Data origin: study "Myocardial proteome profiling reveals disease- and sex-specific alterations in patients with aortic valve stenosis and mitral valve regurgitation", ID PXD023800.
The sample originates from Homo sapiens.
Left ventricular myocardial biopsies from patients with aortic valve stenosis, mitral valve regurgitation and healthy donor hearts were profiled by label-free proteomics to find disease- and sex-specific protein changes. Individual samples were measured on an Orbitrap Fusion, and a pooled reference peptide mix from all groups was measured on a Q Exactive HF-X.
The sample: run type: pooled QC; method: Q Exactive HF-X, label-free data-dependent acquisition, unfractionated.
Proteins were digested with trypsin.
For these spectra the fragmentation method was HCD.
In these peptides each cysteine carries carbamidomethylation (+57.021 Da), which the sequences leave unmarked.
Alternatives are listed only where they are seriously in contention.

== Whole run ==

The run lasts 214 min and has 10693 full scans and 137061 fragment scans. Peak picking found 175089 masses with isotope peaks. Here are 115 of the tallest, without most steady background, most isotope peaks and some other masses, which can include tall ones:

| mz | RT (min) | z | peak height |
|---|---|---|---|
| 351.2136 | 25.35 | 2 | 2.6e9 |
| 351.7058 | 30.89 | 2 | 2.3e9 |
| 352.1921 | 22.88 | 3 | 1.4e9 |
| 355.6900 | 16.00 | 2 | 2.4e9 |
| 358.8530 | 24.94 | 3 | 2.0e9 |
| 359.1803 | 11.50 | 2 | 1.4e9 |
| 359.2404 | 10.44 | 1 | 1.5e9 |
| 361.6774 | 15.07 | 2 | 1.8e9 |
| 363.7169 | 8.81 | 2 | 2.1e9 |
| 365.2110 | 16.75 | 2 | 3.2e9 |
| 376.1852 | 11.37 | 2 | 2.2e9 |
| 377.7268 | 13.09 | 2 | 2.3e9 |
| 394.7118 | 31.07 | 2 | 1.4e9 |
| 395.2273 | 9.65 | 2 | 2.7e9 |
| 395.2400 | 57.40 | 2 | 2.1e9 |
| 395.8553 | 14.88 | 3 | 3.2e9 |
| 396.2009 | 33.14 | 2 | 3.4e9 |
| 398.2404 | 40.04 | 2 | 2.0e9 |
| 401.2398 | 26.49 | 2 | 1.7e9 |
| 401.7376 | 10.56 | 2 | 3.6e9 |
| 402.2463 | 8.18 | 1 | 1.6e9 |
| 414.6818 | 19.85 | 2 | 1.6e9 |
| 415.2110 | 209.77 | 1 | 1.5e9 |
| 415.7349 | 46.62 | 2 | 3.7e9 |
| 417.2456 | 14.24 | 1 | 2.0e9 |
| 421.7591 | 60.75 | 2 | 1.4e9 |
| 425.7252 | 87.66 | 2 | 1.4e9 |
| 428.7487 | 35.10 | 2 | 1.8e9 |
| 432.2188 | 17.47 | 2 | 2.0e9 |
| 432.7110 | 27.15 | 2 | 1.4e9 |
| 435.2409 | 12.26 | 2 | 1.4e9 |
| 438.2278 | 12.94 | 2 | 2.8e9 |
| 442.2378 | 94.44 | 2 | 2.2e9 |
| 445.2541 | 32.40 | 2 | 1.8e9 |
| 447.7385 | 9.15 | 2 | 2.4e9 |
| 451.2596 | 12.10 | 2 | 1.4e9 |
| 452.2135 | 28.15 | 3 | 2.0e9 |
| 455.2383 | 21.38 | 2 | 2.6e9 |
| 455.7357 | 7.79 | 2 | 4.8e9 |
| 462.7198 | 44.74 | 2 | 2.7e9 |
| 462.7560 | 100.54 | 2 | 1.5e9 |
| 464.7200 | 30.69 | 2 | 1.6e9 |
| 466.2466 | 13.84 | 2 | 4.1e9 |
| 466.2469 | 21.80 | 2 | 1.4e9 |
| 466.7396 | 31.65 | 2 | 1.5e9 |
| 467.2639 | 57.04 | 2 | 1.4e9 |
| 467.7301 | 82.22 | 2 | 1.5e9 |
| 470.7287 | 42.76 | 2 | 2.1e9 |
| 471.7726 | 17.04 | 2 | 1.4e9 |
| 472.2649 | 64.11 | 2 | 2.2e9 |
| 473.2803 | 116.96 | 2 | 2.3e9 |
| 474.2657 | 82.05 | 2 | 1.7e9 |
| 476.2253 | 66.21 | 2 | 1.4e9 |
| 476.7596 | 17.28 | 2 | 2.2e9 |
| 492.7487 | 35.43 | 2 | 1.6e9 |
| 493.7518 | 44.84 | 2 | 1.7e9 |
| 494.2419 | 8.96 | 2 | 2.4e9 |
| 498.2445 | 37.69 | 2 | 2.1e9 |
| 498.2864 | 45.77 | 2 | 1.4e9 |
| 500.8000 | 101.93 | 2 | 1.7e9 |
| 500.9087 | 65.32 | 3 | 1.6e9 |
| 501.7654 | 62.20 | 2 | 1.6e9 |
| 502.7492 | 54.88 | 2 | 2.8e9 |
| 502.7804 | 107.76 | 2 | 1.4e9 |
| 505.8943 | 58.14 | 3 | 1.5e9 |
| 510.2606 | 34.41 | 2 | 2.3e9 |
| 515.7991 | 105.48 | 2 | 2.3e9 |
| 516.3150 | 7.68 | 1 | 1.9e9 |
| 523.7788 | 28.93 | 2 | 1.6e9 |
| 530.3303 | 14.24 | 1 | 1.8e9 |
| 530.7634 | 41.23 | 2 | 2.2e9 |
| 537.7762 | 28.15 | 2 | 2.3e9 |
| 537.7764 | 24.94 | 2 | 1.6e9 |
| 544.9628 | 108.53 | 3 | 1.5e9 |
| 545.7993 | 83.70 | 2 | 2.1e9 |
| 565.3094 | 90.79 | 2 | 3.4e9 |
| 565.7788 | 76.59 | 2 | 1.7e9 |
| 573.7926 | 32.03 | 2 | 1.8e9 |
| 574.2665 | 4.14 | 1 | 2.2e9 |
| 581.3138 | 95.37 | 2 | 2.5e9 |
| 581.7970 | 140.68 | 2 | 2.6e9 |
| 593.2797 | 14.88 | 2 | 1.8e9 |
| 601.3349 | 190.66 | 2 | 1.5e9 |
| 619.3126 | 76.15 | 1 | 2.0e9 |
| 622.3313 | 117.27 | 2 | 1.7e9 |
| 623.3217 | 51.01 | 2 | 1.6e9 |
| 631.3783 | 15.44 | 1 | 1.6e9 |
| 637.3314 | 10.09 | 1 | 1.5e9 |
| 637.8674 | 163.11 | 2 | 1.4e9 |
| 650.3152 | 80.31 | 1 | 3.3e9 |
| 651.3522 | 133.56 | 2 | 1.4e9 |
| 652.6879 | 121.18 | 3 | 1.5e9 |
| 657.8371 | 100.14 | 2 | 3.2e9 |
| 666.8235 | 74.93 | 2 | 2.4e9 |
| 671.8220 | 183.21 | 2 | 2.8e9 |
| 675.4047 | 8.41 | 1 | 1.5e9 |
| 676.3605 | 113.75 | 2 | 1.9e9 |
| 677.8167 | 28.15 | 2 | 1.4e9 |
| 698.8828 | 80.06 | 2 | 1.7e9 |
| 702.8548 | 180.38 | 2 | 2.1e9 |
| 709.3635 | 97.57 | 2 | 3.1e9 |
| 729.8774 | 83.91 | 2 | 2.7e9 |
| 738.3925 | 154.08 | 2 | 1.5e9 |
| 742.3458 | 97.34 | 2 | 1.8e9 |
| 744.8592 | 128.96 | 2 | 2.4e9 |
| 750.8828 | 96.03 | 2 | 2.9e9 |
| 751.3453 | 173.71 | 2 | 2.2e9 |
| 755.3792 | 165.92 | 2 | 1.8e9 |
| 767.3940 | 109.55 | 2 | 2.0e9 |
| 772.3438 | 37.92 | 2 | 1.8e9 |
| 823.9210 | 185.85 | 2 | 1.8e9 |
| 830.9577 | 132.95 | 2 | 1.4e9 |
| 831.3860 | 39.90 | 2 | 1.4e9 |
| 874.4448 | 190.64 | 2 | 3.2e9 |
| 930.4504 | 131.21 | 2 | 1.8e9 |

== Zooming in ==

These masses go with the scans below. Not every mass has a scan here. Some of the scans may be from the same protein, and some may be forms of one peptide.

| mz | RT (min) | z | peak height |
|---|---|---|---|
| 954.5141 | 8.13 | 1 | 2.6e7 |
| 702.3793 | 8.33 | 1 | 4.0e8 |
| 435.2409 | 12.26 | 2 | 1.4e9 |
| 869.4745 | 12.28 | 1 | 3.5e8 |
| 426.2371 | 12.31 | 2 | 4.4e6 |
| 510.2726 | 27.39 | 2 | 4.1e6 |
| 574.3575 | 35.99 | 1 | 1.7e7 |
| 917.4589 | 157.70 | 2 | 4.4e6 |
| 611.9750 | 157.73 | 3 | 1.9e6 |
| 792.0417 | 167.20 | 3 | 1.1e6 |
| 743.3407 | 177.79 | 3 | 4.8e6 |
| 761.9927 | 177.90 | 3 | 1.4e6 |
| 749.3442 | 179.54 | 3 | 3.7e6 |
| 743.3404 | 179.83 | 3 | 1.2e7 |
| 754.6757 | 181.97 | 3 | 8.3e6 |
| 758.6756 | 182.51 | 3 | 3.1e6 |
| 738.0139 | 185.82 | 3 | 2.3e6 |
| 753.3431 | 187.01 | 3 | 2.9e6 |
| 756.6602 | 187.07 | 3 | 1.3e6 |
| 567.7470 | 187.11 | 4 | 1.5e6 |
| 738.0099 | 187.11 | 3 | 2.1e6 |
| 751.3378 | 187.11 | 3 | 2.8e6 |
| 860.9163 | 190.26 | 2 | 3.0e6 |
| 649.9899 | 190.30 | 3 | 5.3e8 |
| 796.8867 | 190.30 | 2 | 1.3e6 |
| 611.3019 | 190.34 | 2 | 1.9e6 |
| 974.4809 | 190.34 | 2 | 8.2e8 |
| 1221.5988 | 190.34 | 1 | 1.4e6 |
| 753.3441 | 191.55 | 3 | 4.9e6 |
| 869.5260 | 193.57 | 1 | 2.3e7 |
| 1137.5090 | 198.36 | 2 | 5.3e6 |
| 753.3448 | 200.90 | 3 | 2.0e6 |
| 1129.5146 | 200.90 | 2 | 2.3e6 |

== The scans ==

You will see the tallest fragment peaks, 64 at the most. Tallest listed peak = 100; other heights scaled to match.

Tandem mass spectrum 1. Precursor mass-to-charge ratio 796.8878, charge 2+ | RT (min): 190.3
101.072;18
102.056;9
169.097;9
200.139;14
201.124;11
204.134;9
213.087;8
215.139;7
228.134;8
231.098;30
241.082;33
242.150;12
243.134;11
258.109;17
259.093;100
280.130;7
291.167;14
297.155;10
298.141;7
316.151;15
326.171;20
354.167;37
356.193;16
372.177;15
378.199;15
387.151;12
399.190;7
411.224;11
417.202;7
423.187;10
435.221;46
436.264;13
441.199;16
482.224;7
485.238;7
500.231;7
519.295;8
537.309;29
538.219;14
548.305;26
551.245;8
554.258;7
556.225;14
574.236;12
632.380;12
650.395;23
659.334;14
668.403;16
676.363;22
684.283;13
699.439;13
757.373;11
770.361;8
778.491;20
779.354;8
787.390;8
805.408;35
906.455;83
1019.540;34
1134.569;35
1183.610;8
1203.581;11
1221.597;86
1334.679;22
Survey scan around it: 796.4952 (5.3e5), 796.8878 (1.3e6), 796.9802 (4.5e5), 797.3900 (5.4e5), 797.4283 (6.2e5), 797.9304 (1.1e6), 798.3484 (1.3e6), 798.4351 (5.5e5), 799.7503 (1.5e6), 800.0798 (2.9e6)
Interpretation: EEISDLTEQLGSSGK
Match probability: 99%
Runners-up: none
Peaks accounted for:
- b2, 259.09
- y12, 1221.60
- y9, 906.46
- y5, 435.22
- b3-18, 354.17
- y11, 1134.57
- y8, 805.41
- y10, 1019.54
- b2-18, 241.08
- a2, 231.10
- y6, 548.31
- y7, 676.36
- y13, 1334.68
- imm(Q), 101.07
- internal EQ, 258.11
- b4-18, 441.20
- y4, 378.20
- internal ISD, 316.15
- b3, 372.18
- y3, 291.17
- y7-17, 659.33
- b5-18, 556.23
- b5, 574.24
- internal QL, 242.15
- internal EI, 243.13
- internal IS, 201.12
- y12-18, 1203.58
- a1, 102.06
- y2, 204.13
- y8-18, 787.39
- b7-18, 770.36
- internal ISD-18, 298.14
- internal LT, 215.14

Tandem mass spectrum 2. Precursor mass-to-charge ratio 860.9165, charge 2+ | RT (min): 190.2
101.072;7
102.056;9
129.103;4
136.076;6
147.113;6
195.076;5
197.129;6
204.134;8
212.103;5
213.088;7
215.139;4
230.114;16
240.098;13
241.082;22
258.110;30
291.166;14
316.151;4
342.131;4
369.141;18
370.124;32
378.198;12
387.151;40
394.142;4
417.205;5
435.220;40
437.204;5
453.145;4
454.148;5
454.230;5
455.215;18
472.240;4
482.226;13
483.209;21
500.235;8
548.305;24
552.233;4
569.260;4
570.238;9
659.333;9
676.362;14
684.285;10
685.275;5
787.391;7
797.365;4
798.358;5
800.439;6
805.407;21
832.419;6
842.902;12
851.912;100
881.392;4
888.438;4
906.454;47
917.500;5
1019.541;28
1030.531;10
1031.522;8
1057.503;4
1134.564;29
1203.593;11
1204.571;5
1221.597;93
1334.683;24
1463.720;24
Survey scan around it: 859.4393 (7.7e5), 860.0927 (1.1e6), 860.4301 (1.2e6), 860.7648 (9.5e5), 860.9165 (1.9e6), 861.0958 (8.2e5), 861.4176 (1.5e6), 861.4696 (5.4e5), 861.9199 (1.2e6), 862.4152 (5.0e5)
Compared with scan 1, the neutral mass is about 128.06 Da heavier. Recurring here: scan 1's y6, y7, y8, y9, y10, y11, y12 and y13. Shifted by that mass: scan 1's b2 to 387.15 (b3 here), b3 to 500.24 (b4 here).
Interpretation: QEEISDLTEQLGSSGK
Match probability: 99%
Runners-up: none
Peaks accounted for:
- parent-18^2, 851.91
- y12, 1221.60
- y9, 906.45
- b3, 387.15
- y5, 435.22
- b3-17, 370.12
- b2, 258.11
- y11, 1134.56
- y10, 1019.54
- y14, 1463.72
- y13, 1334.68
- y6, 548.31
- b2-17, 241.08
- y8, 805.41
- b4-17, 483.21
- b3-18, 369.14
- a2, 230.11
- y7, 676.36
- y3, 291.17
- b4-18, 482.23
- b2-18, 240.10
- y4, 378.20
- y12-18, 1203.59
- b6-18, 684.29
- imm(E), 102.06
- y7-17, 659.33
- b5-17, 570.24
- y2, 204.13
- b4, 500.24
- a1, 101.07
- y8-18, 787.39
- y1, 147.11
- internal LT-18, 197.13
- b7-17, 798.36
- y5-18, 417.21
- y12-17, 1204.57
- a4, 472.24
- b5-18, 569.26
- b7-18, 797.37
- y1-18, 129.10
- internal LT, 215.14
- y9-18, 888.44
- internal ISD, 316.15

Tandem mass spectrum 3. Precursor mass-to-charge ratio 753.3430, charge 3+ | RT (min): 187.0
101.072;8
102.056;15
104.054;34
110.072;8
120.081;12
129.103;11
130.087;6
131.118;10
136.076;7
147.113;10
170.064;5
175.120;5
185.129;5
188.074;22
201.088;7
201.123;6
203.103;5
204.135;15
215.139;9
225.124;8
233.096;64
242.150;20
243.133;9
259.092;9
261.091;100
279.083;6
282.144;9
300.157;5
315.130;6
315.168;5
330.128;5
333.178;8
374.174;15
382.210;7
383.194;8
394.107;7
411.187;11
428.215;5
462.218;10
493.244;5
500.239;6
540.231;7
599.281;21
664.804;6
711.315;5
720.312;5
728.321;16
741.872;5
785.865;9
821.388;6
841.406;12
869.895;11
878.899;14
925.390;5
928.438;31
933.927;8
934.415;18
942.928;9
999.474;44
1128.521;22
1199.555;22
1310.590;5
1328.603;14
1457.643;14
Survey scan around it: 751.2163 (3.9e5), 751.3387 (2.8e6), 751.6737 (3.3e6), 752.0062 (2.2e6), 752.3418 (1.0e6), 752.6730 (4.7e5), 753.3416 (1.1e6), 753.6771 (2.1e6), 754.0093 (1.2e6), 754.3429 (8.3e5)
Interpretation: MELQS[Formyl]ALEEAEASLEHEEGK
Match probability: 90%
Runners-up: none
Peaks accounted for:
- b2, 261.09
- a2, 233.10
- y9, 999.47
- imm(M), 104.05
- y8, 928.44
- y11, 1199.56
- y10, 1128.52
- y5, 599.28
- internal LQ, 242.15
- y17-17^2, 934.42
- y6, 728.32
- y2, 204.14
- b3, 374.17
- imm(E), 102.06
- y12, 1328.60
- y16^2, 878.90
- y13, 1457.64
- y7, 841.41
- y1-18, 129.10
- y16-18^2, 869.90
- y1, 147.11
- y4, 462.22
- y14^2, 785.87
- y17^2, 942.93
- internal EE, 259.09
- internal EL, 243.13
- internal EL-28, 215.14
- internal S[Formyl]AL-18, 282.14
- y3, 333.18
- imm(Q), 101.07
- y17-18^2, 933.93
- internal EL-18, 225.12
- imm(H), 110.07
- internal EA, 201.09
- internal SL, 201.12
- y1-17, 130.09
- internal QS[Formyl]A, 315.13
- y15^2, 821.39
- y12^2, 664.80
- y9^2, 500.24
- y13-18^2, 720.31
- internal EEA, 330.13
- internal LQS[Formyl]A, 428.22
- internal S[Formyl]AL, 300.16
- internal AL, 185.13
- y12-18, 1310.59
- y3-18, 315.17

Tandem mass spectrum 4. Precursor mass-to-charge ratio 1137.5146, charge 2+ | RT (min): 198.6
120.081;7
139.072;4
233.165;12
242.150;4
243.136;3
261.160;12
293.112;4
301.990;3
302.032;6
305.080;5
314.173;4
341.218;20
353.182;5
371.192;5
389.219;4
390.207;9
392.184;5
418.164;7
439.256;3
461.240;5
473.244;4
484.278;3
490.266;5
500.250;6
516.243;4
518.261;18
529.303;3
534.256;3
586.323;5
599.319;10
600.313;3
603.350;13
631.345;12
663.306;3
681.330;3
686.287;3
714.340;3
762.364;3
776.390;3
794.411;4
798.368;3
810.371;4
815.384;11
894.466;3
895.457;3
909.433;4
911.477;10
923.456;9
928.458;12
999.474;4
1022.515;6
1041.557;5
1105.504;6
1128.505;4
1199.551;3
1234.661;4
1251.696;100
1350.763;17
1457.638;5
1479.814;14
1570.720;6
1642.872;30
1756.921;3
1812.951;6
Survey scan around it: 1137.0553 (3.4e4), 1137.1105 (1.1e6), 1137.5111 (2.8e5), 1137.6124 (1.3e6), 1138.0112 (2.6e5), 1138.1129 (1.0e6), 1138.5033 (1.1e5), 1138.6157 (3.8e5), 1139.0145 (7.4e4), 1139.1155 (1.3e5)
Interpretation: [Formyl]-M[Oxidation]ELQSALEEAEASLEHEEGK
Match probability: 40%
Runners-up: none
Peaks accounted for:
- b3, 418.16
- y14, 1570.72
- parent-64^2, 1105.50
- b2, 305.08
- y13, 1457.64
- y10, 1128.51
- y9, 999.47
- y11, 1199.55
- b6-18, 686.29

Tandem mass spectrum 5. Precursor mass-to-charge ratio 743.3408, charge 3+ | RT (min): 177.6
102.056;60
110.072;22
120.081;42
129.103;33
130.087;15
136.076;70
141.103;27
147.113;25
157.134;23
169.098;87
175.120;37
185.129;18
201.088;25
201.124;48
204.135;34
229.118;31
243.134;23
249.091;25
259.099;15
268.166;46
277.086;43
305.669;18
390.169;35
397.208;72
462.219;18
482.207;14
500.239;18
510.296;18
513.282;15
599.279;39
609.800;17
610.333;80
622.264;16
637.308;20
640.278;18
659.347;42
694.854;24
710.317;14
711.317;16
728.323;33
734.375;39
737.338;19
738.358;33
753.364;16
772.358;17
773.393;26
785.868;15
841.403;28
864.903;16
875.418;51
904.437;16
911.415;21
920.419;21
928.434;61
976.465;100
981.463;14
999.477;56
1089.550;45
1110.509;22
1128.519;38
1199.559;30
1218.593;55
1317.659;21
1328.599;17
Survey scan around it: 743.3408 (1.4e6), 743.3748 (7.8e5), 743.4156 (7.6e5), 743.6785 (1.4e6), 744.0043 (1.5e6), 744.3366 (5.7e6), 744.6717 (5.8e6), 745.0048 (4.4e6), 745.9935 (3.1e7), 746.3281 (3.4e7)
Against scan 3, the neutral mass is about 30.01 Da lighter. Shared peaks include that scan's y7, y8, y9, y9^2, y10, y11, y12 and y14^2.
Interpretation: M[Oxidation]ELQS[Dehydrated]ALEEAEASLEHEEGK
Match probability: 55%
Runners-up: none
Peaks accounted for:
- y18^2, 976.47
- y8, 928.43
- imm(E), 102.06
- y9, 999.48
- b2, 277.09
- y5, 599.28
- y10, 1128.52
- b3, 390.17
- y2, 204.14
- y1-18, 129.10
- y6, 728.32
- y11, 1199.56
- y7, 841.40
- a2, 249.09
- y1, 147.11
- imm(H), 110.07
- y10-18, 1110.51
- y8-17, 911.42
- parent-18^3, 737.34
- b6-18, 640.28
- y4, 462.22
- y9^2, 500.24
- y12, 1328.60
- b7-18, 753.36
- y1-17, 130.09
- y14^2, 785.87
- y9-18, 981.46
- y6-18, 710.32

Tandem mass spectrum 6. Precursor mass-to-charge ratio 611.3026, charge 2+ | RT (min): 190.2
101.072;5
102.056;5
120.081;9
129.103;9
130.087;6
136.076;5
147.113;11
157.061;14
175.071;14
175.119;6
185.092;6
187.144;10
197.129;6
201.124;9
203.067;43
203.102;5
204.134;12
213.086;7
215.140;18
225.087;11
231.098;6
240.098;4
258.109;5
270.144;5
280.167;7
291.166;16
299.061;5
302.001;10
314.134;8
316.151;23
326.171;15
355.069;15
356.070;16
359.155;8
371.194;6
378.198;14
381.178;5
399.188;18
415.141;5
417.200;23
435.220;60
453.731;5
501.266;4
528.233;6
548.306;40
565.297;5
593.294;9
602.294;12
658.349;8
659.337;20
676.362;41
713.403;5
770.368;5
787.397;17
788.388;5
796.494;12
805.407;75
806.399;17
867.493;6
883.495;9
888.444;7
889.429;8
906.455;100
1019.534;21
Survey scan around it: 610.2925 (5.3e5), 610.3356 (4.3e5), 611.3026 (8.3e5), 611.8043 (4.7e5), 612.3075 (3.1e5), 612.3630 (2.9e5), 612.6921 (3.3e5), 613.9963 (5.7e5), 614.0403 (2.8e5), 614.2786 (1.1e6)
Against scan 1, this peptide measures about 371.17 Da lighter. The peaks in common include that scan's y3, y4, y5, y6, y7, y8, y9 and y10. Shifted by that mass: that scan's b5 to 203.07 (b2 here).
Interpretation: SDLTEQLGSSGK
Match probability: 99%
Runners-up: none
Peaks accounted for:
- y9, 906.46
- y8, 805.41
- y5, 435.22
- b2, 203.07
- y7, 676.36
- y6, 548.31
- b3, 316.15
- b4, 417.20
- y10, 1019.53
- y7-17, 659.34
- internal LT, 215.14
- b4-18, 399.19
- y3, 291.17
- y4, 378.20
- a2, 175.07
- y2, 204.13
- parent-18^2, 602.29
- y1, 147.11
- internal LT-28, 187.14
- y1-18, 129.10
- y9-17, 889.43
- y7-18, 658.35
- internal TEQ, 359.16
- y9-18, 888.44
- internal TE-18, 213.09
- y1-17, 130.09
- b5-18, 528.23
- internal EQL, 371.19
- internal LT-18, 197.13
- internal TE, 231.10
- internal EQ, 258.11
- y8-17, 788.39
- imm(Q), 101.07
- internal TE-28, 203.10
- y9^2, 453.73
- b7-17, 770.37
- imm(E), 102.06
- y10-18^2, 501.27
- internal EQ-18, 240.10

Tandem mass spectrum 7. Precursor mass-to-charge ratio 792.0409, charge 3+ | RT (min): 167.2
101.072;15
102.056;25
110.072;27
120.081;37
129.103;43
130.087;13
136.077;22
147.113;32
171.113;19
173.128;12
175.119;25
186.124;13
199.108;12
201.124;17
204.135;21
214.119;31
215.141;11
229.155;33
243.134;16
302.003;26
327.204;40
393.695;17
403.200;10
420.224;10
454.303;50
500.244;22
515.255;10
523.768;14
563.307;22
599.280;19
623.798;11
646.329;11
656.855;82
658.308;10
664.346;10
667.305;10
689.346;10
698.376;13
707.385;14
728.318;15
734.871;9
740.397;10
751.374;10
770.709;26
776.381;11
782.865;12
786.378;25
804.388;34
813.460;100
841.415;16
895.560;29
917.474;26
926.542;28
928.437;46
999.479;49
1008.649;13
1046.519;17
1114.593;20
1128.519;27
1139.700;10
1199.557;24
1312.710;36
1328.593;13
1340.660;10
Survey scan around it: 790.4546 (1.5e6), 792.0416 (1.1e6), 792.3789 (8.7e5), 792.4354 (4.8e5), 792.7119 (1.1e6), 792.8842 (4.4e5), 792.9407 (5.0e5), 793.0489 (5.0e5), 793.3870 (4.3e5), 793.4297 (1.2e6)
Relative to scan 3, this peptide measures about 116.09 Da heavier. Recurring here: scan 3's y6, y7, y8, y9, y9^2, y10, y11 and y12.
Interpretation: KM[Oxidation]ELQSALEEAEASLEHEEGK
Match probability: 99%
Runners-up: none
Peaks accounted for:
- y9, 999.48
- y8, 928.44
- y1-18, 129.10
- b7, 804.39
- y1, 147.11
- y10, 1128.52
- imm(H), 110.07
- b8, 917.47
- parent-64^3, 770.71
- imm(E), 102.06
- parent-17^3, 786.38
- y11, 1199.56
- y9^2, 500.24
- y2, 204.14
- y5, 599.28
- b9, 1046.52
- b7-18^2, 393.70
- y7, 841.42
- imm(Q), 101.07
- y6, 728.32
- b9^2, 523.77
- y12, 1328.59
- y1-17, 130.09
- y2-18, 186.12
- b5, 646.33
- b11^2, 623.80
- b9-17^2, 515.26
- b7-64, 740.40

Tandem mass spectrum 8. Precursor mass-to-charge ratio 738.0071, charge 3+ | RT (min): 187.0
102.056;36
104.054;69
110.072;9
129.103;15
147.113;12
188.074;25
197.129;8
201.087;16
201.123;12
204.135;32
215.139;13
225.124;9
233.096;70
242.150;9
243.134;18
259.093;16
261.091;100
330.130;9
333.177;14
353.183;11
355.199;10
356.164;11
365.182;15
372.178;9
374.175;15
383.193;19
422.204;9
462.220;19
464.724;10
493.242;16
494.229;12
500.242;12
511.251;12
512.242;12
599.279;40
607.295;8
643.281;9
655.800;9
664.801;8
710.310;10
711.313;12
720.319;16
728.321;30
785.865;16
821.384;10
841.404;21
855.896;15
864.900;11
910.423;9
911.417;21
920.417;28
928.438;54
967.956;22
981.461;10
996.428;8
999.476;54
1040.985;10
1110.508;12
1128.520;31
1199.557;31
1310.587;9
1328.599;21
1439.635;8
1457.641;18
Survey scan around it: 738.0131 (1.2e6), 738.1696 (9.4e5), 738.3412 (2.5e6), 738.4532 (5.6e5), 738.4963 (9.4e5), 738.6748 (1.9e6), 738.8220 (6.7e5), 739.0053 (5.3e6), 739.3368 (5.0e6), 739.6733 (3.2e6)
Relative to scan 3, this peptide measures about 46.01 Da lighter. Shared peaks include that scan's y9^2, y10, y11, y12, y12^2, y13, y14^2 and y15^2. Shifted by that mass, divided by the ion's charge: scan 3's y16^2 to 855.90.
Interpretation: MELQS[Dehydrated]ALEEAEASLEHEEGK
Match probability: 85%
Runners-up: none
Peaks accounted for:
- b2, 261.09
- a2, 233.10
- imm(M), 104.05
- y9, 999.48
- y8, 928.44
- y5, 599.28
- imm(E), 102.06
- y2, 204.14
- y10, 1128.52
- y11, 1199.56
- y6, 728.32
- y18-17^2, 967.96
- y12, 1328.60
- y7, 841.40
- y8-17, 911.42
- y4, 462.22
- internal S[Dehydrated]ALE, 383.19
- y13, 1457.64
- internal EL, 243.13
- y14^2, 785.87
- internal EE, 259.09
- internal EA, 201.09
- y13-18^2, 720.32
- y1-18, 129.10
- b3, 374.18
- y16^2, 855.90
- y3, 333.18
- internal EL-28, 215.14
- y10-18, 1110.51
- y1, 147.11
- internal SL, 201.12
- y9^2, 500.24
- b3-18, 356.16
- y9-18, 981.46
- y15^2, 821.38
- y19^2, 1040.99
- y6-18, 710.31
- y8^2, 464.72
- y8-18, 910.42
- internal EEA, 330.13
- y12-18, 1310.59
- internal LEE, 372.18
- internal LQ, 242.15
- internal EL-18, 225.12
- y12-18^2, 655.80
- imm(H), 110.07
- y13-18, 1439.64
- y12^2, 664.80
- b9-17, 996.43

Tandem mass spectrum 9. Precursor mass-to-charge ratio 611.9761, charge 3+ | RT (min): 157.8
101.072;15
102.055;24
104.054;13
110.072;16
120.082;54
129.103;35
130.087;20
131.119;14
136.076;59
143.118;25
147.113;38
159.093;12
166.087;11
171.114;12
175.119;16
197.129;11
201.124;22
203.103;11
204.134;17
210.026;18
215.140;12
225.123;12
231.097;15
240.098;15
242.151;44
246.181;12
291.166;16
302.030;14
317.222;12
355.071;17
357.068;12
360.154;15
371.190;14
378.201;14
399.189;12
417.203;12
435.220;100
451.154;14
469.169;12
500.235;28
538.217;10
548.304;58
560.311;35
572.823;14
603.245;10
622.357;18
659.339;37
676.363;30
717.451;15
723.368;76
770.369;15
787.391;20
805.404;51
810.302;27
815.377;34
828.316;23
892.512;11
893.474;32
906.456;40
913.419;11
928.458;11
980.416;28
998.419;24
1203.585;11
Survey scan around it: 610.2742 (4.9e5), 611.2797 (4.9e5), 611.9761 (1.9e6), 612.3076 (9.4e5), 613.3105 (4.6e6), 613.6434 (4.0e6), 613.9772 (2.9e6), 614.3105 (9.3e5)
Compared with scan 2, the neutral mass is about 113.09 Da heavier. Shared peaks include that scan's y2, y3, y4, y5, y6, y7, y8 and y9. Shifted by that mass: that scan's b2 to 371.19 (b3 here), b3 to 500.24 (b4 here).
Interpretation: LQEEISDLTEQLGSSGK
Match probability: 99%
Runners-up: none
Peaks accounted for:
- y5, 435.22
- y6, 548.30
- y8, 805.40
- b2, 242.15
- y9, 906.46
- y1, 147.11
- y7-17, 659.34
- y1-18, 129.10
- b7, 815.38
- y7, 676.36
- b4, 500.24
- internal LG-28, 143.12
- imm(E), 102.06
- internal IS, 201.12
- y1-17, 130.09
- y8-18, 787.39
- y2, 204.13
- y3, 291.17
- internal TE, 231.10
- imm(Q), 101.07
- y4, 378.20
- b3, 371.19
- b2-17, 225.12
- internal LT, 215.14
- internal LG, 171.11
- internal TE-28, 203.10
- internal LT-18, 197.13
- b8, 928.46
- y12-18, 1203.59

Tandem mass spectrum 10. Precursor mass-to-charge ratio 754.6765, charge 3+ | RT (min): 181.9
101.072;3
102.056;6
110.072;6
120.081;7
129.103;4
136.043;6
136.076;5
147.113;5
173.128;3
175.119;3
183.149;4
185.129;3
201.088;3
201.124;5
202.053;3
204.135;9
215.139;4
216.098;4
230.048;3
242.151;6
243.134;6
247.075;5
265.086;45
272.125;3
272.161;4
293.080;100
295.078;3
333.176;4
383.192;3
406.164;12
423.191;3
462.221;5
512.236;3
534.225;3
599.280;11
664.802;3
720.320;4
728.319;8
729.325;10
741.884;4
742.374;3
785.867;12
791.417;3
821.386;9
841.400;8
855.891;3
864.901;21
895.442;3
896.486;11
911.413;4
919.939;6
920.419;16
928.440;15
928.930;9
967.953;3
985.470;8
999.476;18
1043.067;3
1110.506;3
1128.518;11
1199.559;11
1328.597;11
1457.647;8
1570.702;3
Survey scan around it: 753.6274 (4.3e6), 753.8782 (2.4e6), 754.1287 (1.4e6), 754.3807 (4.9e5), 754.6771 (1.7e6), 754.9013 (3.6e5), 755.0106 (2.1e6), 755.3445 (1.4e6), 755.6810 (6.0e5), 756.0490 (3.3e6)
Against scan 3, the neutral mass is about 4.00 Da heavier. Shared peaks include that scan's y9, y10, y11, y12, y12^2, y13, y14^2 and y15^2.
Interpretation: M[Dioxidation]ELQSALEEAEASLEHEEGK
Match probability: 85%
Runners-up: none
Peaks accounted for:
- b2, 293.08
- a2, 265.09
- y16^2, 864.90
- y9, 999.48
- y17-17^2, 920.42
- y8, 928.44
- b3, 406.16
- y14^2, 785.87
- y10, 1128.52
- y5, 599.28
- y12, 1328.60
- y11, 1199.56
- y13^2, 729.33
- y2, 204.14
- y17^2, 928.93
- y15^2, 821.39
- y18^2, 985.47
- y6, 728.32
- y13, 1457.65
- y7, 841.40
- imm(E), 102.06
- internal EL, 243.13
- internal LQ, 242.15
- imm(H), 110.07
- a1, 136.04
- internal SL, 201.12
- y1, 147.11
- y4, 462.22
- y1-18, 129.10
- internal SAL, 272.16
- y3, 333.18
- y8-17, 911.41
- internal QS, 216.10
- y13-18^2, 720.32
- internal EL-28, 215.14
- internal EA, 201.09
- internal AEA, 272.13
- y12^2, 664.80
- internal AL, 185.13
- internal SL-28, 173.13
- y16-18^2, 855.89
- imm(Q), 101.07
- y10-18, 1110.51
- b4, 534.23

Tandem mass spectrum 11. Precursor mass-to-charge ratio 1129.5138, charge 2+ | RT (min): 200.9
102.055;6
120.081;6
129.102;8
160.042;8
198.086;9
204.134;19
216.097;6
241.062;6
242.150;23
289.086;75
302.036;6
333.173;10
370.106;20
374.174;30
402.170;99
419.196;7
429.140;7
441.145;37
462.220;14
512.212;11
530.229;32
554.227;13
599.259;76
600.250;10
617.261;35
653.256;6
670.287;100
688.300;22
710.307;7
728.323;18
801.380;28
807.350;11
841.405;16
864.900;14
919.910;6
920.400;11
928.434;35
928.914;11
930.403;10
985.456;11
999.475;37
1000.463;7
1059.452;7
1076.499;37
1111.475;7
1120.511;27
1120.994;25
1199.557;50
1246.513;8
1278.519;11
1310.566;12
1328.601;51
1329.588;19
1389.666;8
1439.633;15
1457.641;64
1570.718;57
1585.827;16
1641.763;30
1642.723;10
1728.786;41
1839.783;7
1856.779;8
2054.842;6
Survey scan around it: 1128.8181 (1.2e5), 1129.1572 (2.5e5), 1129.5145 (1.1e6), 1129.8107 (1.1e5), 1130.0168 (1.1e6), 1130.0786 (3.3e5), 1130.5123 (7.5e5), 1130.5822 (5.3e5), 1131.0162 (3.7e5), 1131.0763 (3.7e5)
Same neutral mass as scan 3, at another charge, but 14 min later. A modification may sit on another residue here, which would move the fragments between the two sites. The peaks in common include scan 3's y4, y6, y7, y8, y9, y11, y12 and y13.
Interpretation: [Formyl]-MELQSALEEAEASLEHEEGK
Match probability: 90%
Runners-up: none
Peaks accounted for:
- b6-18, 670.29
- b3, 402.17
- b2, 289.09
- y13, 1457.64
- y14, 1570.72
- y12, 1328.60
- y11, 1199.56
- y16, 1728.79
- y9, 999.48
- y8, 928.43
- b5, 617.26
- b4, 530.23
- y15, 1641.76
- a3, 374.17
- b7, 801.38
- parent-18^2, 1120.51
- parent-17^2, 1120.99
- internal LQ, 242.15
- b6, 688.30
- y2, 204.13
- y6, 728.32
- y7, 841.41
- y13-18, 1439.63
- y16^2, 864.90
- y4, 462.22
- b4-18, 512.21
- y3, 333.17
- b15-17, 1642.72
- internal QS-18, 198.09
- y1-18, 129.10
- b1, 160.04
- y6-18, 710.31
- internal QS, 216.10
- imm(E), 102.06

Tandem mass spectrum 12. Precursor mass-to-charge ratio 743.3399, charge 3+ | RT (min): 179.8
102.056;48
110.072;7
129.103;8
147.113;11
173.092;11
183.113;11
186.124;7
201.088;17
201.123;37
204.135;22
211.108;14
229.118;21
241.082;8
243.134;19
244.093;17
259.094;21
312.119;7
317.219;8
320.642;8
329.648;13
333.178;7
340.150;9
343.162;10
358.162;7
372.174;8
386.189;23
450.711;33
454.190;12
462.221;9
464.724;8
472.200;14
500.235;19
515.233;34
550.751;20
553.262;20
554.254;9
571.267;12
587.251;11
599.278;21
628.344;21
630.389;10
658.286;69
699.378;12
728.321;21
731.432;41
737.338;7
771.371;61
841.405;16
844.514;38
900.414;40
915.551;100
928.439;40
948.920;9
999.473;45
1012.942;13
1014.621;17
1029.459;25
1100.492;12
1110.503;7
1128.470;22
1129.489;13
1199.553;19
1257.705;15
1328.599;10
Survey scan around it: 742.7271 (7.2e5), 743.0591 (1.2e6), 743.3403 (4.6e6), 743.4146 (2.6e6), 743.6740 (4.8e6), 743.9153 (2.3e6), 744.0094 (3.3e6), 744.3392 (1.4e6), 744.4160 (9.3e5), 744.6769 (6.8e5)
Interpretation: M[Oxidation]ELQS[Dehydrated]ALEEAEASLEHEEGK
Match probability: 45%
Runners-up: M[Oxidation]E[Dehydrated]LQSALEEAEASLEHEEGK (40%)
Peaks accounted for under the best match:
- b6, 658.29
- b7, 771.37
- imm(E), 102.06
- y9, 999.47
- b8, 900.41
- y8, 928.44
- b9, 1029.46
- y2, 204.14
- y5, 599.28
- y6, 728.32
- y11, 1199.55
- y7, 841.41
- b18^2, 1012.94
- b10, 1100.49
- y1, 147.11
- b5, 587.25
- y12, 1328.60
- y4, 462.22
- y8^2, 464.72
- y1-18, 129.10
- internal LEE, 372.17
- y3, 333.18
- y2-18, 186.12
- imm(H), 110.07
- y10-18, 1110.50
- parent-18^3, 737.34

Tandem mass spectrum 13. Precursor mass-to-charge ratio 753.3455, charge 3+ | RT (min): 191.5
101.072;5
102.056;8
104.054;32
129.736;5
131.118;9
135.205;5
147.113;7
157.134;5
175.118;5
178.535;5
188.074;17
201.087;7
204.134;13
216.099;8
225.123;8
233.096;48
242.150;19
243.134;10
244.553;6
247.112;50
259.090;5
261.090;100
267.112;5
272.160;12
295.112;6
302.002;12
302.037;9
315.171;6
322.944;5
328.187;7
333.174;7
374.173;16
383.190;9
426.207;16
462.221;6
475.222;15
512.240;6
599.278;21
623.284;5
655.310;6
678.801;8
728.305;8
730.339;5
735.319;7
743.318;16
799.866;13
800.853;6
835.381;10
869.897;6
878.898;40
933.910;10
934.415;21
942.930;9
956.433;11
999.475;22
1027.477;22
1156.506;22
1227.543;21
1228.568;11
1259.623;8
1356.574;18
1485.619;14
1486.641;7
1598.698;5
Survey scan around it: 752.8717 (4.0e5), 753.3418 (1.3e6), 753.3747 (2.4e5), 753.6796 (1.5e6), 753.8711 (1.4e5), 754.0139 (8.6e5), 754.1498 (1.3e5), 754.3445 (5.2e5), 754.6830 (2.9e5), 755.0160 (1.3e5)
Same neutral mass as scan 11, in a different charge state, but 9 min earlier. A modification may sit on another residue here, which would move the fragments between the two sites. Shared peaks include scan 11's y2, y3 and y4.
Interpretation: MELQSALEEAEAS[Formyl]LEHEEGK
Match probability: 85%
Runners-up: none
Peaks accounted for:
- b2, 261.09
- a2, 233.10
- y16^2, 878.90
- imm(M), 104.05
- y9, 1027.48
- y18^2, 999.48
- y10, 1156.51
- y11, 1227.54
- y5, 599.28
- y17-17^2, 934.42
- internal LQ, 242.15
- y12, 1356.57
- b3, 374.17
- y13^2, 743.32
- y13, 1485.62
- y2, 204.13
- y14^2, 799.87
- internal SAL, 272.16
- y8, 956.43
- y15^2, 835.38
- internal EL, 243.13
- y17-18^2, 933.91
- y17^2, 942.93
- internal EL-18, 225.12
- y12^2, 678.80
- imm(E), 102.06
- internal QS, 216.10
- internal EA, 201.09
- y1, 147.11
- y3, 333.17
- y3-18, 315.17
- y4, 462.22
- y16-18^2, 869.90
- imm(Q), 101.07
- y14, 1598.70
- internal EE, 259.09

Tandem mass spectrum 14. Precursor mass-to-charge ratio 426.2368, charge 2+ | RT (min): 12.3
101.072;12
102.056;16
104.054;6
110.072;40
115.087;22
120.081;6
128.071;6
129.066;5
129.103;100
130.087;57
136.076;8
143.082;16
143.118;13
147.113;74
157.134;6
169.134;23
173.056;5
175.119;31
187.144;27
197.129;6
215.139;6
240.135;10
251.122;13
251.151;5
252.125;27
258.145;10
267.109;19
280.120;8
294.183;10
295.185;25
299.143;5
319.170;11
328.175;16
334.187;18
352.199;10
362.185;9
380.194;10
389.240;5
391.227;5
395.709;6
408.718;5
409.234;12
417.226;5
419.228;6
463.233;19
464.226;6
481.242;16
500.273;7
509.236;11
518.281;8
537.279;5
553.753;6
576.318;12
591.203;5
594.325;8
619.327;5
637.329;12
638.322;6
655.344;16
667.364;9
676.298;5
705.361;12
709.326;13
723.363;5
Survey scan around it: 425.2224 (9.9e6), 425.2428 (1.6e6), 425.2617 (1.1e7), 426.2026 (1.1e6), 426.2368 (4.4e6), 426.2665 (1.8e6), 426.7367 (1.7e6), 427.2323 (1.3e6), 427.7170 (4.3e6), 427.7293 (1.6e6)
Interpretation: none found

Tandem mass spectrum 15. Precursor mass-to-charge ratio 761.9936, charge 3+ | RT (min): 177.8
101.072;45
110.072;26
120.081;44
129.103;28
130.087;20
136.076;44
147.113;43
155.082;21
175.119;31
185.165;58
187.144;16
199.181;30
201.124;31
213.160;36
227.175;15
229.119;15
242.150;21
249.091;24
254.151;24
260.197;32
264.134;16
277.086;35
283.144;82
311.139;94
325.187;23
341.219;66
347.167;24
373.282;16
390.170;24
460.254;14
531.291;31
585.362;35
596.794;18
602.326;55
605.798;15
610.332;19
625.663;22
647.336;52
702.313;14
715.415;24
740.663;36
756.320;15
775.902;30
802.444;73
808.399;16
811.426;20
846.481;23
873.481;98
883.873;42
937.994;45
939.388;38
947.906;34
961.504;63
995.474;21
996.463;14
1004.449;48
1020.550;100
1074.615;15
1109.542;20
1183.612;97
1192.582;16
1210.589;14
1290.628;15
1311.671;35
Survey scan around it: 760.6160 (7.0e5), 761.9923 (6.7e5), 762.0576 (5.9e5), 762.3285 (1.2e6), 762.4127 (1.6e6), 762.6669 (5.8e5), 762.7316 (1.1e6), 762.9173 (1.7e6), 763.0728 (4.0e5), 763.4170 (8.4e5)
Interpretation: M[Oxidation]ELQSALEEAEASLEHEEGK with a calcium ion in place of two protons (+37.947 Da); the site is not settled
Match probability: 40%
Runners-up: none
Peaks accounted for:
- y18^2, 1004.45
- imm(Q), 101.07
- y1, 147.11
- y16^2, 883.87
- y17-17^2, 939.39
- parent-64^3, 740.66
- b2, 277.09
- y17^2, 947.91
- y1-18, 129.10
- imm(H), 110.07
- b3, 390.17
- a2, 249.09
- y1-17, 130.09
- parent-17^3, 756.32

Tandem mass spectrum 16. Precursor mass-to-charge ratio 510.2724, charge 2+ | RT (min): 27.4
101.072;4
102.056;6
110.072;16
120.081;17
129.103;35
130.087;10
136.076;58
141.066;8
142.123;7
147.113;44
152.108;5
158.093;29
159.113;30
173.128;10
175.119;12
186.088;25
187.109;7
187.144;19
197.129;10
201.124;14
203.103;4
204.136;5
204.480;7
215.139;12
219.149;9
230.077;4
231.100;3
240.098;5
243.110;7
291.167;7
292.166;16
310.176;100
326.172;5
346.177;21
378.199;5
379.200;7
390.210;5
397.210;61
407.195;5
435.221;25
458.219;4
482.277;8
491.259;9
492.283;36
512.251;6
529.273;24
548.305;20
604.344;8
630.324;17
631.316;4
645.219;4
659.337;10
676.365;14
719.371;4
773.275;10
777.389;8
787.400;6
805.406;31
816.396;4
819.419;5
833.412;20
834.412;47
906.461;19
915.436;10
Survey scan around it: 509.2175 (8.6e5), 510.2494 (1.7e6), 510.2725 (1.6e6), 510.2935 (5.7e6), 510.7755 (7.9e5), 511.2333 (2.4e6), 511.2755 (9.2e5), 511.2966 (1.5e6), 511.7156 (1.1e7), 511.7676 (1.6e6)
Against scan 6, the neutral mass is about 202.06 Da lighter. Shared peaks include scan 6's y2, y3, y4, y5, y6, y7, y8 and y9. Shifted by that mass: scan 6's b4 to 215.14 (b2 here).
Interpretation: LTEQLGSSGK
Match probability: 99%
Runners-up: none
Peaks accounted for:
- y1, 147.11
- y1-18, 129.10
- y8, 805.41
- y5, 435.22
- y6, 548.31
- y9, 906.46
- a2, 187.14
- y7, 676.37
- b2, 215.14
- b2-18, 197.13
- y7-17, 659.34
- y1-17, 130.09
- y2-17, 187.11
- y3, 291.17
- y8-18, 787.40
- imm(E), 102.06
- b3-18, 326.17
- y2, 204.14
- y4, 378.20
- imm(Q), 101.07

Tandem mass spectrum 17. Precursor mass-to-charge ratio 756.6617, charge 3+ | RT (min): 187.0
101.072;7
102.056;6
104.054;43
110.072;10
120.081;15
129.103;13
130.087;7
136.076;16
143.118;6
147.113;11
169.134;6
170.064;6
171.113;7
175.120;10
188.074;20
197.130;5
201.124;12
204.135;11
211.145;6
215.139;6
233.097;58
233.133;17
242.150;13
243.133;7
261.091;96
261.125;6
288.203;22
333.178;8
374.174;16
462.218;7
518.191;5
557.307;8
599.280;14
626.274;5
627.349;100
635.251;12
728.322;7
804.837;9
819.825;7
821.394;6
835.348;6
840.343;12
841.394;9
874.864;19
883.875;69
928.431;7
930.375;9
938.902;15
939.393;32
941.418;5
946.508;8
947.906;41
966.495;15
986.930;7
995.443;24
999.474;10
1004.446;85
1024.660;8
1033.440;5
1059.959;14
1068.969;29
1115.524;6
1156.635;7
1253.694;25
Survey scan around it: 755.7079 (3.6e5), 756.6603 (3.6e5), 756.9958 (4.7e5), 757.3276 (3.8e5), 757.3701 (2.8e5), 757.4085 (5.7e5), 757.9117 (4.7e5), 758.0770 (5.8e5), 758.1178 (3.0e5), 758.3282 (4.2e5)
Against scan 10, the neutral mass is about 5.96 Da heavier. Recurring here: that scan's y2, y3, y4, y5, y6, y7, y8 and y9.
Interpretation: MELQSALEEAEASLEHEEGK + a calcium ion in place of two protons (+37.947 Da) (site open)
Match probability: 90%
Runners-up: none
Peaks accounted for:
- b2, 261.09
- y18^2, 1004.45
- y16^2, 883.88
- a2, 233.10
- imm(M), 104.05
- y17^2, 947.91
- y17-17^2, 939.39
- y19^2, 1068.97
- y18-18^2, 995.44
- y16-18^2, 874.86
- b3, 374.17
- y17-18^2, 938.90
- y19-18^2, 1059.96
- y5, 599.28
- internal LQ, 242.15
- y1-18, 129.10
- internal SL, 201.12
- y2, 204.14
- y1, 147.11
- y9, 999.47
- imm(H), 110.07
- y14^2, 804.84
- y7, 841.39
- y3, 333.18
- y1-17, 130.09
- y8, 928.43
- y4, 462.22
- y6, 728.32
- internal EL, 243.13
- imm(Q), 101.07
- internal EL-28, 215.14
- imm(E), 102.06

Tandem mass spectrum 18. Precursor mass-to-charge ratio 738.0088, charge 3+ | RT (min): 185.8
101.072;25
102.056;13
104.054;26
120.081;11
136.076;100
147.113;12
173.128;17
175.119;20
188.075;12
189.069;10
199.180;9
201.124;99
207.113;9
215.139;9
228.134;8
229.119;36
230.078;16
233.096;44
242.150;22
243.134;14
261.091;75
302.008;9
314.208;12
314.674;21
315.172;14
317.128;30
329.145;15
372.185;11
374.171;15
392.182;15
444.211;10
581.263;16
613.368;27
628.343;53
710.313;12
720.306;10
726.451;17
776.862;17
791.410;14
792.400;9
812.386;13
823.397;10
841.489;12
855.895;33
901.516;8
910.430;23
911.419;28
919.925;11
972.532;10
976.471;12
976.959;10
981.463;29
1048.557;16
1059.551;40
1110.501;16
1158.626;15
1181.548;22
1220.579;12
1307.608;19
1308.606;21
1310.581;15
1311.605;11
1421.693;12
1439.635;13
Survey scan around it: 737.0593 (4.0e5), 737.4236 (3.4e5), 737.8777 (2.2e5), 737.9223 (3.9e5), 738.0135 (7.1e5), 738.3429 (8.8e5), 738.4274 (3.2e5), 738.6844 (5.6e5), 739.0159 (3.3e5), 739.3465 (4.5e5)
Same precursor as scan 8. A modification may sit on another residue here, which would move the fragments between the two sites. The peaks in common include that scan's b2, b3, y1 and y16^2.
Interpretation: MELQSALEEAEASLEHEE[Dehydrated]GK
Match probability: 65%
Runners-up: MELQSALEEAEASLEHE[Dehydrated]EGK (20%)
Peaks accounted for under the best match:
- b2, 261.09
- a2, 233.10
- y16^2, 855.90
- y9, 981.46
- y17-17^2, 911.42
- imm(M), 104.05
- imm(Q), 101.07
- y8, 910.43
- y11, 1181.55
- y14^2, 776.86
- y10, 1110.50
- y5, 581.26
- y12, 1310.58
- b3, 374.17
- y3, 315.17
- y13, 1439.64
- imm(E), 102.06
- y15^2, 812.39
- y6, 710.31
- y1, 147.11
- y18^2, 976.47
- y17^2, 919.93
- y4, 444.21
- y7, 823.40

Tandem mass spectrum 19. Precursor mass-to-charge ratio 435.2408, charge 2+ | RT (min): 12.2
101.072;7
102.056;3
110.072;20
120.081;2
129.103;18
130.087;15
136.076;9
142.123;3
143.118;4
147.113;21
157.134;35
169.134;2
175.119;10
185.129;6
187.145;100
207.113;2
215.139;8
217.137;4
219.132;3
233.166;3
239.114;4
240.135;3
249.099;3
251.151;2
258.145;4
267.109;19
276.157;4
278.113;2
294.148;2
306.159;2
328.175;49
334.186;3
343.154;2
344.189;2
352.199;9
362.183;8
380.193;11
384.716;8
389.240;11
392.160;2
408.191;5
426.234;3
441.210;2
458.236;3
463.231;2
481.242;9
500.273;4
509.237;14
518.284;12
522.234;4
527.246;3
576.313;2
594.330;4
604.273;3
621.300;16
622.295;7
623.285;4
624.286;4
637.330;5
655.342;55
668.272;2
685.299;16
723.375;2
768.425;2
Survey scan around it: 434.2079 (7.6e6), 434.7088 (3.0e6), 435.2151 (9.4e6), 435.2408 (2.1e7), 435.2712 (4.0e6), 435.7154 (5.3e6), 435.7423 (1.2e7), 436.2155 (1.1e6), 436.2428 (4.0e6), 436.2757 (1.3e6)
Interpretation: TIHELEK
Match probability: 99%
Runners-up: none
Peaks accounted for:
- a2, 187.15
- y5, 655.34
- y5^2, 328.18
- y1, 147.11
- imm(H), 110.07
- internal HE, 267.11
- y1-18, 129.10
- y1-17, 130.09
- internal HELE, 509.24
- y4, 518.28
- y3, 389.24
- internal IHE, 380.19
- b4, 481.24
- b3, 352.20
- b2, 215.14
- y6^2, 384.72
- internal IHE-18, 362.18
- y5-18, 637.33
- y2-18, 258.15
- y2, 276.16
- y4-18, 500.27
- b5, 594.33
- internal HE-28, 239.11
- parent-18^2, 426.23
- imm(E), 102.06
- internal HE-18, 249.10
- b3-18, 334.19
- b6, 723.38
- y6, 768.43
- b5-18, 576.31
- b4-18, 463.23
- internal IH, 251.15

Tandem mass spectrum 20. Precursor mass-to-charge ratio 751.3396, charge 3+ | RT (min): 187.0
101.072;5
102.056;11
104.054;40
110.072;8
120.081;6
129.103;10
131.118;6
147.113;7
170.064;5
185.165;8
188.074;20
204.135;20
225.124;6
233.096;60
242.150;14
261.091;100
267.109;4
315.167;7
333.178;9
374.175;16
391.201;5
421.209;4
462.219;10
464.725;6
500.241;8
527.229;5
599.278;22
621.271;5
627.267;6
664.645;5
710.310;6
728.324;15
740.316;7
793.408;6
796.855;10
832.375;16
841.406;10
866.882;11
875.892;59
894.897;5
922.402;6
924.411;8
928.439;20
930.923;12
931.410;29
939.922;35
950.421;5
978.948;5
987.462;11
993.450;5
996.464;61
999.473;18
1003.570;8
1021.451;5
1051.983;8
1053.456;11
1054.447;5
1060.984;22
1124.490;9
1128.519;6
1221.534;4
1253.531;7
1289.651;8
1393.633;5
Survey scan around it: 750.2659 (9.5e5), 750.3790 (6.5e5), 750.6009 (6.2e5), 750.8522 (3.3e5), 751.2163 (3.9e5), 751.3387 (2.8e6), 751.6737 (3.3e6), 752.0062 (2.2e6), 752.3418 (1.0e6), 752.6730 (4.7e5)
Relative to scan 3, this peptide measures about 6.01 Da lighter. The peaks in common include that scan's y4, y5, y6, y7, y8, y9, y9^2 and y10. Moved by the same mass, divided by the ion's charge: that scan's y16^2 to 875.89, y17^2 to 939.92.
Interpretation: MELQSALEEAEASLEHEEGK and a sodium ion in place of a proton (+21.982 Da), position not fixed by the fragments
Match probability: 90%
Runners-up: none
Peaks accounted for:
- b2, 261.09
- y18^2, 996.46
- a2, 233.10
- y16^2, 875.89
- imm(M), 104.05
- y17^2, 939.92
- y17-17^2, 931.41
- y5, 599.28
- y19^2, 1060.98
- y2, 204.14
- y8, 928.44
- y9, 999.47
- y15^2, 832.38
- b3, 374.18
- y6, 728.32
- internal LQ, 242.15
- y17-18^2, 930.92
- imm(E), 102.06
- y16-18^2, 866.88
- b9, 1053.46
- y18-18^2, 987.46
- y4, 462.22
- y7, 841.41
- y14^2, 796.86
- y1-18, 129.10
- b10, 1124.49
- y3, 333.18
- imm(H), 110.07
- y19-18^2, 1051.98
- y9^2, 500.24
- b11, 1253.53
- y3-18, 315.17
- y1, 147.11
- y13^2, 740.32
- y10, 1128.52
- y8^2, 464.73
- y6-18, 710.31
- imm(Q), 101.07
- y18^3, 664.65
- y7^2, 421.21
- internal EH, 267.11

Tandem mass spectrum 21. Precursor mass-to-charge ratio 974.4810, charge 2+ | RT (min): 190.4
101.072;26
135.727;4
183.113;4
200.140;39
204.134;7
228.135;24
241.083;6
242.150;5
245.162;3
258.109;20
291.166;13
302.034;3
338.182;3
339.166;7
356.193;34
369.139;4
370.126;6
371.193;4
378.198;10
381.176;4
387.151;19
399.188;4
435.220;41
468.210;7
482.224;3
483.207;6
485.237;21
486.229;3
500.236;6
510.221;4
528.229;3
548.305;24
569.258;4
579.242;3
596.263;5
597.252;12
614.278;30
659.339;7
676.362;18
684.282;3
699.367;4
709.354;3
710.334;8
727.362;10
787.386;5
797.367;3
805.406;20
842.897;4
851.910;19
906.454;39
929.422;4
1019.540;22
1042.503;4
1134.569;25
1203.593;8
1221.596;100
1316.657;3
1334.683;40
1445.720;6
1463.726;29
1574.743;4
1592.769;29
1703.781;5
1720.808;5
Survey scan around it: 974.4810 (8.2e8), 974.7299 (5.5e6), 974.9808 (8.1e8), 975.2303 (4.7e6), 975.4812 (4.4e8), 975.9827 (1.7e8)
Against scan 9, the neutral mass is about 114.04 Da heavier. The peaks in common include that scan's y2, y3, y4, y5, y6, y7, y8 and y9. Moved by the same mass: that scan's b2 to 356.19 (b3 here), b3 to 485.24 (b4 here), b4 to 614.28 (b5 here), b7 to 929.42 (b8 here), b8 to 1042.50 (b9 here).
Interpretation: NLQEEISDLTEQLGSSGK
Match probability: 99%
Runners-up: none
Peaks accounted for:
- y12, 1221.60
- y5, 435.22
- y13, 1334.68
- y9, 906.45
- a2, 200.14
- b3, 356.19
- b5, 614.28
- y15, 1592.77
- y14, 1463.73
- imm(Q), 101.07
- y11, 1134.57
- y6, 548.31
- b2, 228.14
- y10, 1019.54
- b4, 485.24
- internal QE, 258.11
- y8, 805.41
- internal QEE, 387.15
- y16-18^2, 851.91
- y7, 676.36
- y3, 291.17
- b5-17, 597.25
- y4, 378.20
- b6, 727.36
- b6-17, 710.33
- y12-18, 1203.59
- b3-17, 339.17
- y7-17, 659.34
- b4-17, 468.21
- y2, 204.13
- internal LQEE, 500.24
- y14-18, 1445.72
- internal LQ, 242.15
- b5-18, 596.26
- y15-18, 1574.74
- b8, 929.42
- internal LQE, 371.19
- internal QEE-18, 369.14
- b9, 1042.50
- a6, 699.37
- b6-18, 709.35
- b7-17, 797.37
- b3-18, 338.18

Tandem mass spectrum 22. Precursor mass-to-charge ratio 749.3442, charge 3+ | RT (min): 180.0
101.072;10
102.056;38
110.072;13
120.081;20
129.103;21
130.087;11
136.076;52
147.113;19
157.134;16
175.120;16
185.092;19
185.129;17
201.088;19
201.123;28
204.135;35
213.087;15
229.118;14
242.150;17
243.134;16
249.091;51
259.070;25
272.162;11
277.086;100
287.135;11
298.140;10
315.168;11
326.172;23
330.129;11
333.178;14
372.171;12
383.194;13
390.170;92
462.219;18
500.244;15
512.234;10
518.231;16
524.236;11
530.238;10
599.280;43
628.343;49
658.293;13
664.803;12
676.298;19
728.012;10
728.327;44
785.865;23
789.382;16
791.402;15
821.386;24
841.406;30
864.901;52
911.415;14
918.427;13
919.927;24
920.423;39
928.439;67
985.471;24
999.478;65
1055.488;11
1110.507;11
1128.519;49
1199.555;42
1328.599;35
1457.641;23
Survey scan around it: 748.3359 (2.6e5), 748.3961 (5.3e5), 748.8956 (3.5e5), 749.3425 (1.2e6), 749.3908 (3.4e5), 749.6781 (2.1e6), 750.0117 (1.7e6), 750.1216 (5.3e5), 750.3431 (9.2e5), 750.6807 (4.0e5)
Against scan 7, the neutral mass is about 128.09 Da lighter. Recurring here: scan 7's y6, y7, y8, y9, y9^2, y10, y11 and y12. Shifted by that mass: scan 7's b5 to 518.23 (b4 here), b7 to 676.30 (b6 here), b8 to 789.38 (b7 here), b9 to 918.43 (b8 here).
Interpretation: M[Oxidation]ELQSALEEAEASLEHEEGK
Match probability: 99%
Runners-up: none
Peaks accounted for:
- b2, 277.09
- b3, 390.17
- y8, 928.44
- y9, 999.48
- y16^2, 864.90
- a2, 249.09
- y10, 1128.52
- y6, 728.33
- y5, 599.28
- y11, 1199.56
- y17-17^2, 920.42
- imm(E), 102.06
- y12, 1328.60
- y2, 204.14
- y7, 841.41
- internal SL, 201.12
- y17-18^2, 919.93
- y18^2, 985.47
- y15^2, 821.39
- y14^2, 785.87
- b3-64, 326.17
- y13, 1457.64
- y1-18, 129.10
- y1, 147.11
- b6, 676.30
- internal EA, 201.09
- y4, 462.22
- internal AL, 185.13
- internal LQ, 242.15
- internal AL-28, 157.13
- internal EL, 243.13
- b4, 518.23
- b7, 789.38
- b2-64, 213.09
- y9^2, 500.24
- y3, 333.18
- y8-17, 911.42
- imm(H), 110.07
- b8, 918.43
- b6-18, 658.29
- y12^2, 664.80
- y1-17, 130.09
- y10-18, 1110.51
- internal QSA, 287.14
- internal SAL, 272.16
- internal EEA, 330.13
- y3-18, 315.17
- imm(Q), 101.07
- parent-64^3, 728.01

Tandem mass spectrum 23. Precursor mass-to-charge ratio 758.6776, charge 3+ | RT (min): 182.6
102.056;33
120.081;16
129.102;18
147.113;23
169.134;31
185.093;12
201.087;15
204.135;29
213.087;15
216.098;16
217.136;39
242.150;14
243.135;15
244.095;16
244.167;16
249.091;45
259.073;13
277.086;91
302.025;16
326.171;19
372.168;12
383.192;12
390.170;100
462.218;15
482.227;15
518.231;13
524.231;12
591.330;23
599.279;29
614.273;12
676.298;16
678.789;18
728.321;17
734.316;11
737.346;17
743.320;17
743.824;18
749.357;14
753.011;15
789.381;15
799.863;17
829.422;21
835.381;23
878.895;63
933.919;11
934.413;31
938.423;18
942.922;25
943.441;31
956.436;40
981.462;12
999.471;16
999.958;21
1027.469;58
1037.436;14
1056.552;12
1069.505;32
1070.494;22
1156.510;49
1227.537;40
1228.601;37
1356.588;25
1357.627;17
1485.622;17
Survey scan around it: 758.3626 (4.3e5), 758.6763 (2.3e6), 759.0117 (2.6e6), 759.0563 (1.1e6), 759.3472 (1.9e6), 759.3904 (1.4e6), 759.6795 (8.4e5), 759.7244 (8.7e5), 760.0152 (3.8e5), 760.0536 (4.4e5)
Against scan 13, this peptide measures about 16.00 Da heavier. Shared peaks include that scan's y12, y13, y13^2, y14^2, y15^2, y16^2, y17^2 and y18^2. Moved by the same mass: scan 13's b2 to 277.09, b3 to 390.17.
Interpretation: M[Oxidation]ELQSALEEAEAS[Formyl]LEHEEGK
Match probability: 90%
Runners-up: none
Peaks accounted for:
- b3, 390.17
- b2, 277.09
- y16^2, 878.90
- y9, 1027.47
- y10, 1156.51
- a2, 249.09
- y8, 956.44
- y11, 1227.54
- imm(E), 102.06
- y17-17^2, 934.41
- y5, 599.28
- y2, 204.14
- y17^2, 942.92
- y12, 1356.59
- y1, 147.11
- y15^2, 835.38
- b3-64, 326.17
- y1-18, 129.10
- y13^2 M+1, 743.82
- y8-18, 938.42
- y13^2, 743.32
- y14^2, 799.86
- parent-64^3, 737.35
- y6, 728.32
- y13, 1485.62
- y18^2, 999.47
- internal QS, 216.10
- b6, 676.30
- b7, 789.38
- internal EL, 243.14
- y4, 462.22
- b2-64, 213.09
- internal EA, 201.09
- internal LQ, 242.15
- b4, 518.23
- b2-18, 259.07
- y11^2, 614.27
- y13-18^2, 734.32
- y17-18^2, 933.92

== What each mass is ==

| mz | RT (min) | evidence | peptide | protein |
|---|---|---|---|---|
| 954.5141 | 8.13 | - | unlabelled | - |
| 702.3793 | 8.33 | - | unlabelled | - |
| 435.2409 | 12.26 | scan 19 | TIHELEK | MYH7 (or a close relative) |
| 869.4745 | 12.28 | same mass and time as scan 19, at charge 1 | TIHELEK | MYH7 (or a close relative) |
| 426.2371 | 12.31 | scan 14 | unlabelled | - |
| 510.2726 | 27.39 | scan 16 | LTEQLGSSGK | MYH7 |
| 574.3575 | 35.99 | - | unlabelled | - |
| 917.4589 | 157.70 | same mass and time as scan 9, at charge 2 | LQEEISDLTEQLGSSGK | MYH7 |
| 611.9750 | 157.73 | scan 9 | LQEEISDLTEQLGSSGK | MYH7 |
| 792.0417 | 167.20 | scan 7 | KM[Oxidation]ELQSALEEAEASLEHEEGK | MYH7 |
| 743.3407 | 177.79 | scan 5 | M[Oxidation]ELQS[Dehydrated]ALEEAEASLEHEEGK (uncertain) | MYH7, if the peptide is right |
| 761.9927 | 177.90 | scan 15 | M[Oxidation]ELQSALEEAEASLEHEEGK, carrying a calcium ion in place of two protons (+37.947 Da) at an undetermined site (only a guess) | MYH7, if the peptide is right |
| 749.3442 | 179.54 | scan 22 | M[Oxidation]ELQSALEEAEASLEHEEGK | MYH7 |
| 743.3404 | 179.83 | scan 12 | M[Oxidation]ELQS[Dehydrated]ALEEAEASLEHEEGK (site uncertain) | MYH7 |
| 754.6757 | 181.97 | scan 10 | M[Dioxidation]ELQSALEEAEASLEHEEGK | MYH7 |
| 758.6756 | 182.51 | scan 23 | M[Oxidation]ELQSALEEAEAS[Formyl]LEHEEGK | MYH7 |
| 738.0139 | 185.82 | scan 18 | MELQSALEEAEASLEHEE[Dehydrated]GK (site uncertain) | MYH7 |
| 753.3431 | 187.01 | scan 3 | MELQS[Formyl]ALEEAEASLEHEEGK | MYH7 |
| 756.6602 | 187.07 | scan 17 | MELQSALEEAEASLEHEEGK and a calcium ion in place of two protons (+37.947 Da), position not fixed by the fragments | MYH7 |
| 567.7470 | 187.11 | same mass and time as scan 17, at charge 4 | MELQSALEEAEASLEHEEGK plus a calcium ion in place of two protons (+37.947 Da), site not determined | MYH7 |
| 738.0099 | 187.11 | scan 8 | MELQS[Dehydrated]ALEEAEASLEHEEGK | MYH7 |
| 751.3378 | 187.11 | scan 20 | MELQSALEEAEASLEHEEGK and a sodium ion in place of a proton (+21.982 Da), position not fixed by the fragments | MYH7 |
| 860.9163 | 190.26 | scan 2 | QEEISDLTEQLGSSGK | MYH7 |
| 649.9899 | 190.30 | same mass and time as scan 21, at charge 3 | NLQEEISDLTEQLGSSGK | MYH7 |
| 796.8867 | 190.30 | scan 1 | EEISDLTEQLGSSGK | MYH7 |
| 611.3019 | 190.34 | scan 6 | SDLTEQLGSSGK | MYH7 |
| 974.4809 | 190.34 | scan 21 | NLQEEISDLTEQLGSSGK | MYH7 |
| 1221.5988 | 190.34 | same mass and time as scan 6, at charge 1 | SDLTEQLGSSGK | MYH7 |
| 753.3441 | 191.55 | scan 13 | MELQSALEEAEAS[Formyl]LEHEEGK | MYH7 |
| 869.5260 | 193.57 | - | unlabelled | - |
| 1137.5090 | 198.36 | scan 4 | [Formyl]-M[Oxidation]ELQSALEEAEASLEHEEGK (only a guess) | MYH7, if the peptide is right |
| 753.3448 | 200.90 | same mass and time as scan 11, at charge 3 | [Formyl]-MELQSALEEAEASLEHEEGK | MYH7 |
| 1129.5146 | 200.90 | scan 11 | [Formyl]-MELQSALEEAEASLEHEEGK | MYH7 |

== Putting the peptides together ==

- Scans 1, 2, 3, 6, 7, 8, 9, 10, 11, 12, 13, 16, 17, 18, 19, 20, 21, 22 and 23: 9 peptides of Myosin-7 (MYH7, P12883). These scans cover residues 1504-1528 and 1537-1557 of its 1935 residues. 1 of the peptides could also come from a close relative. Scans 4, 5 and 15 may belong here too.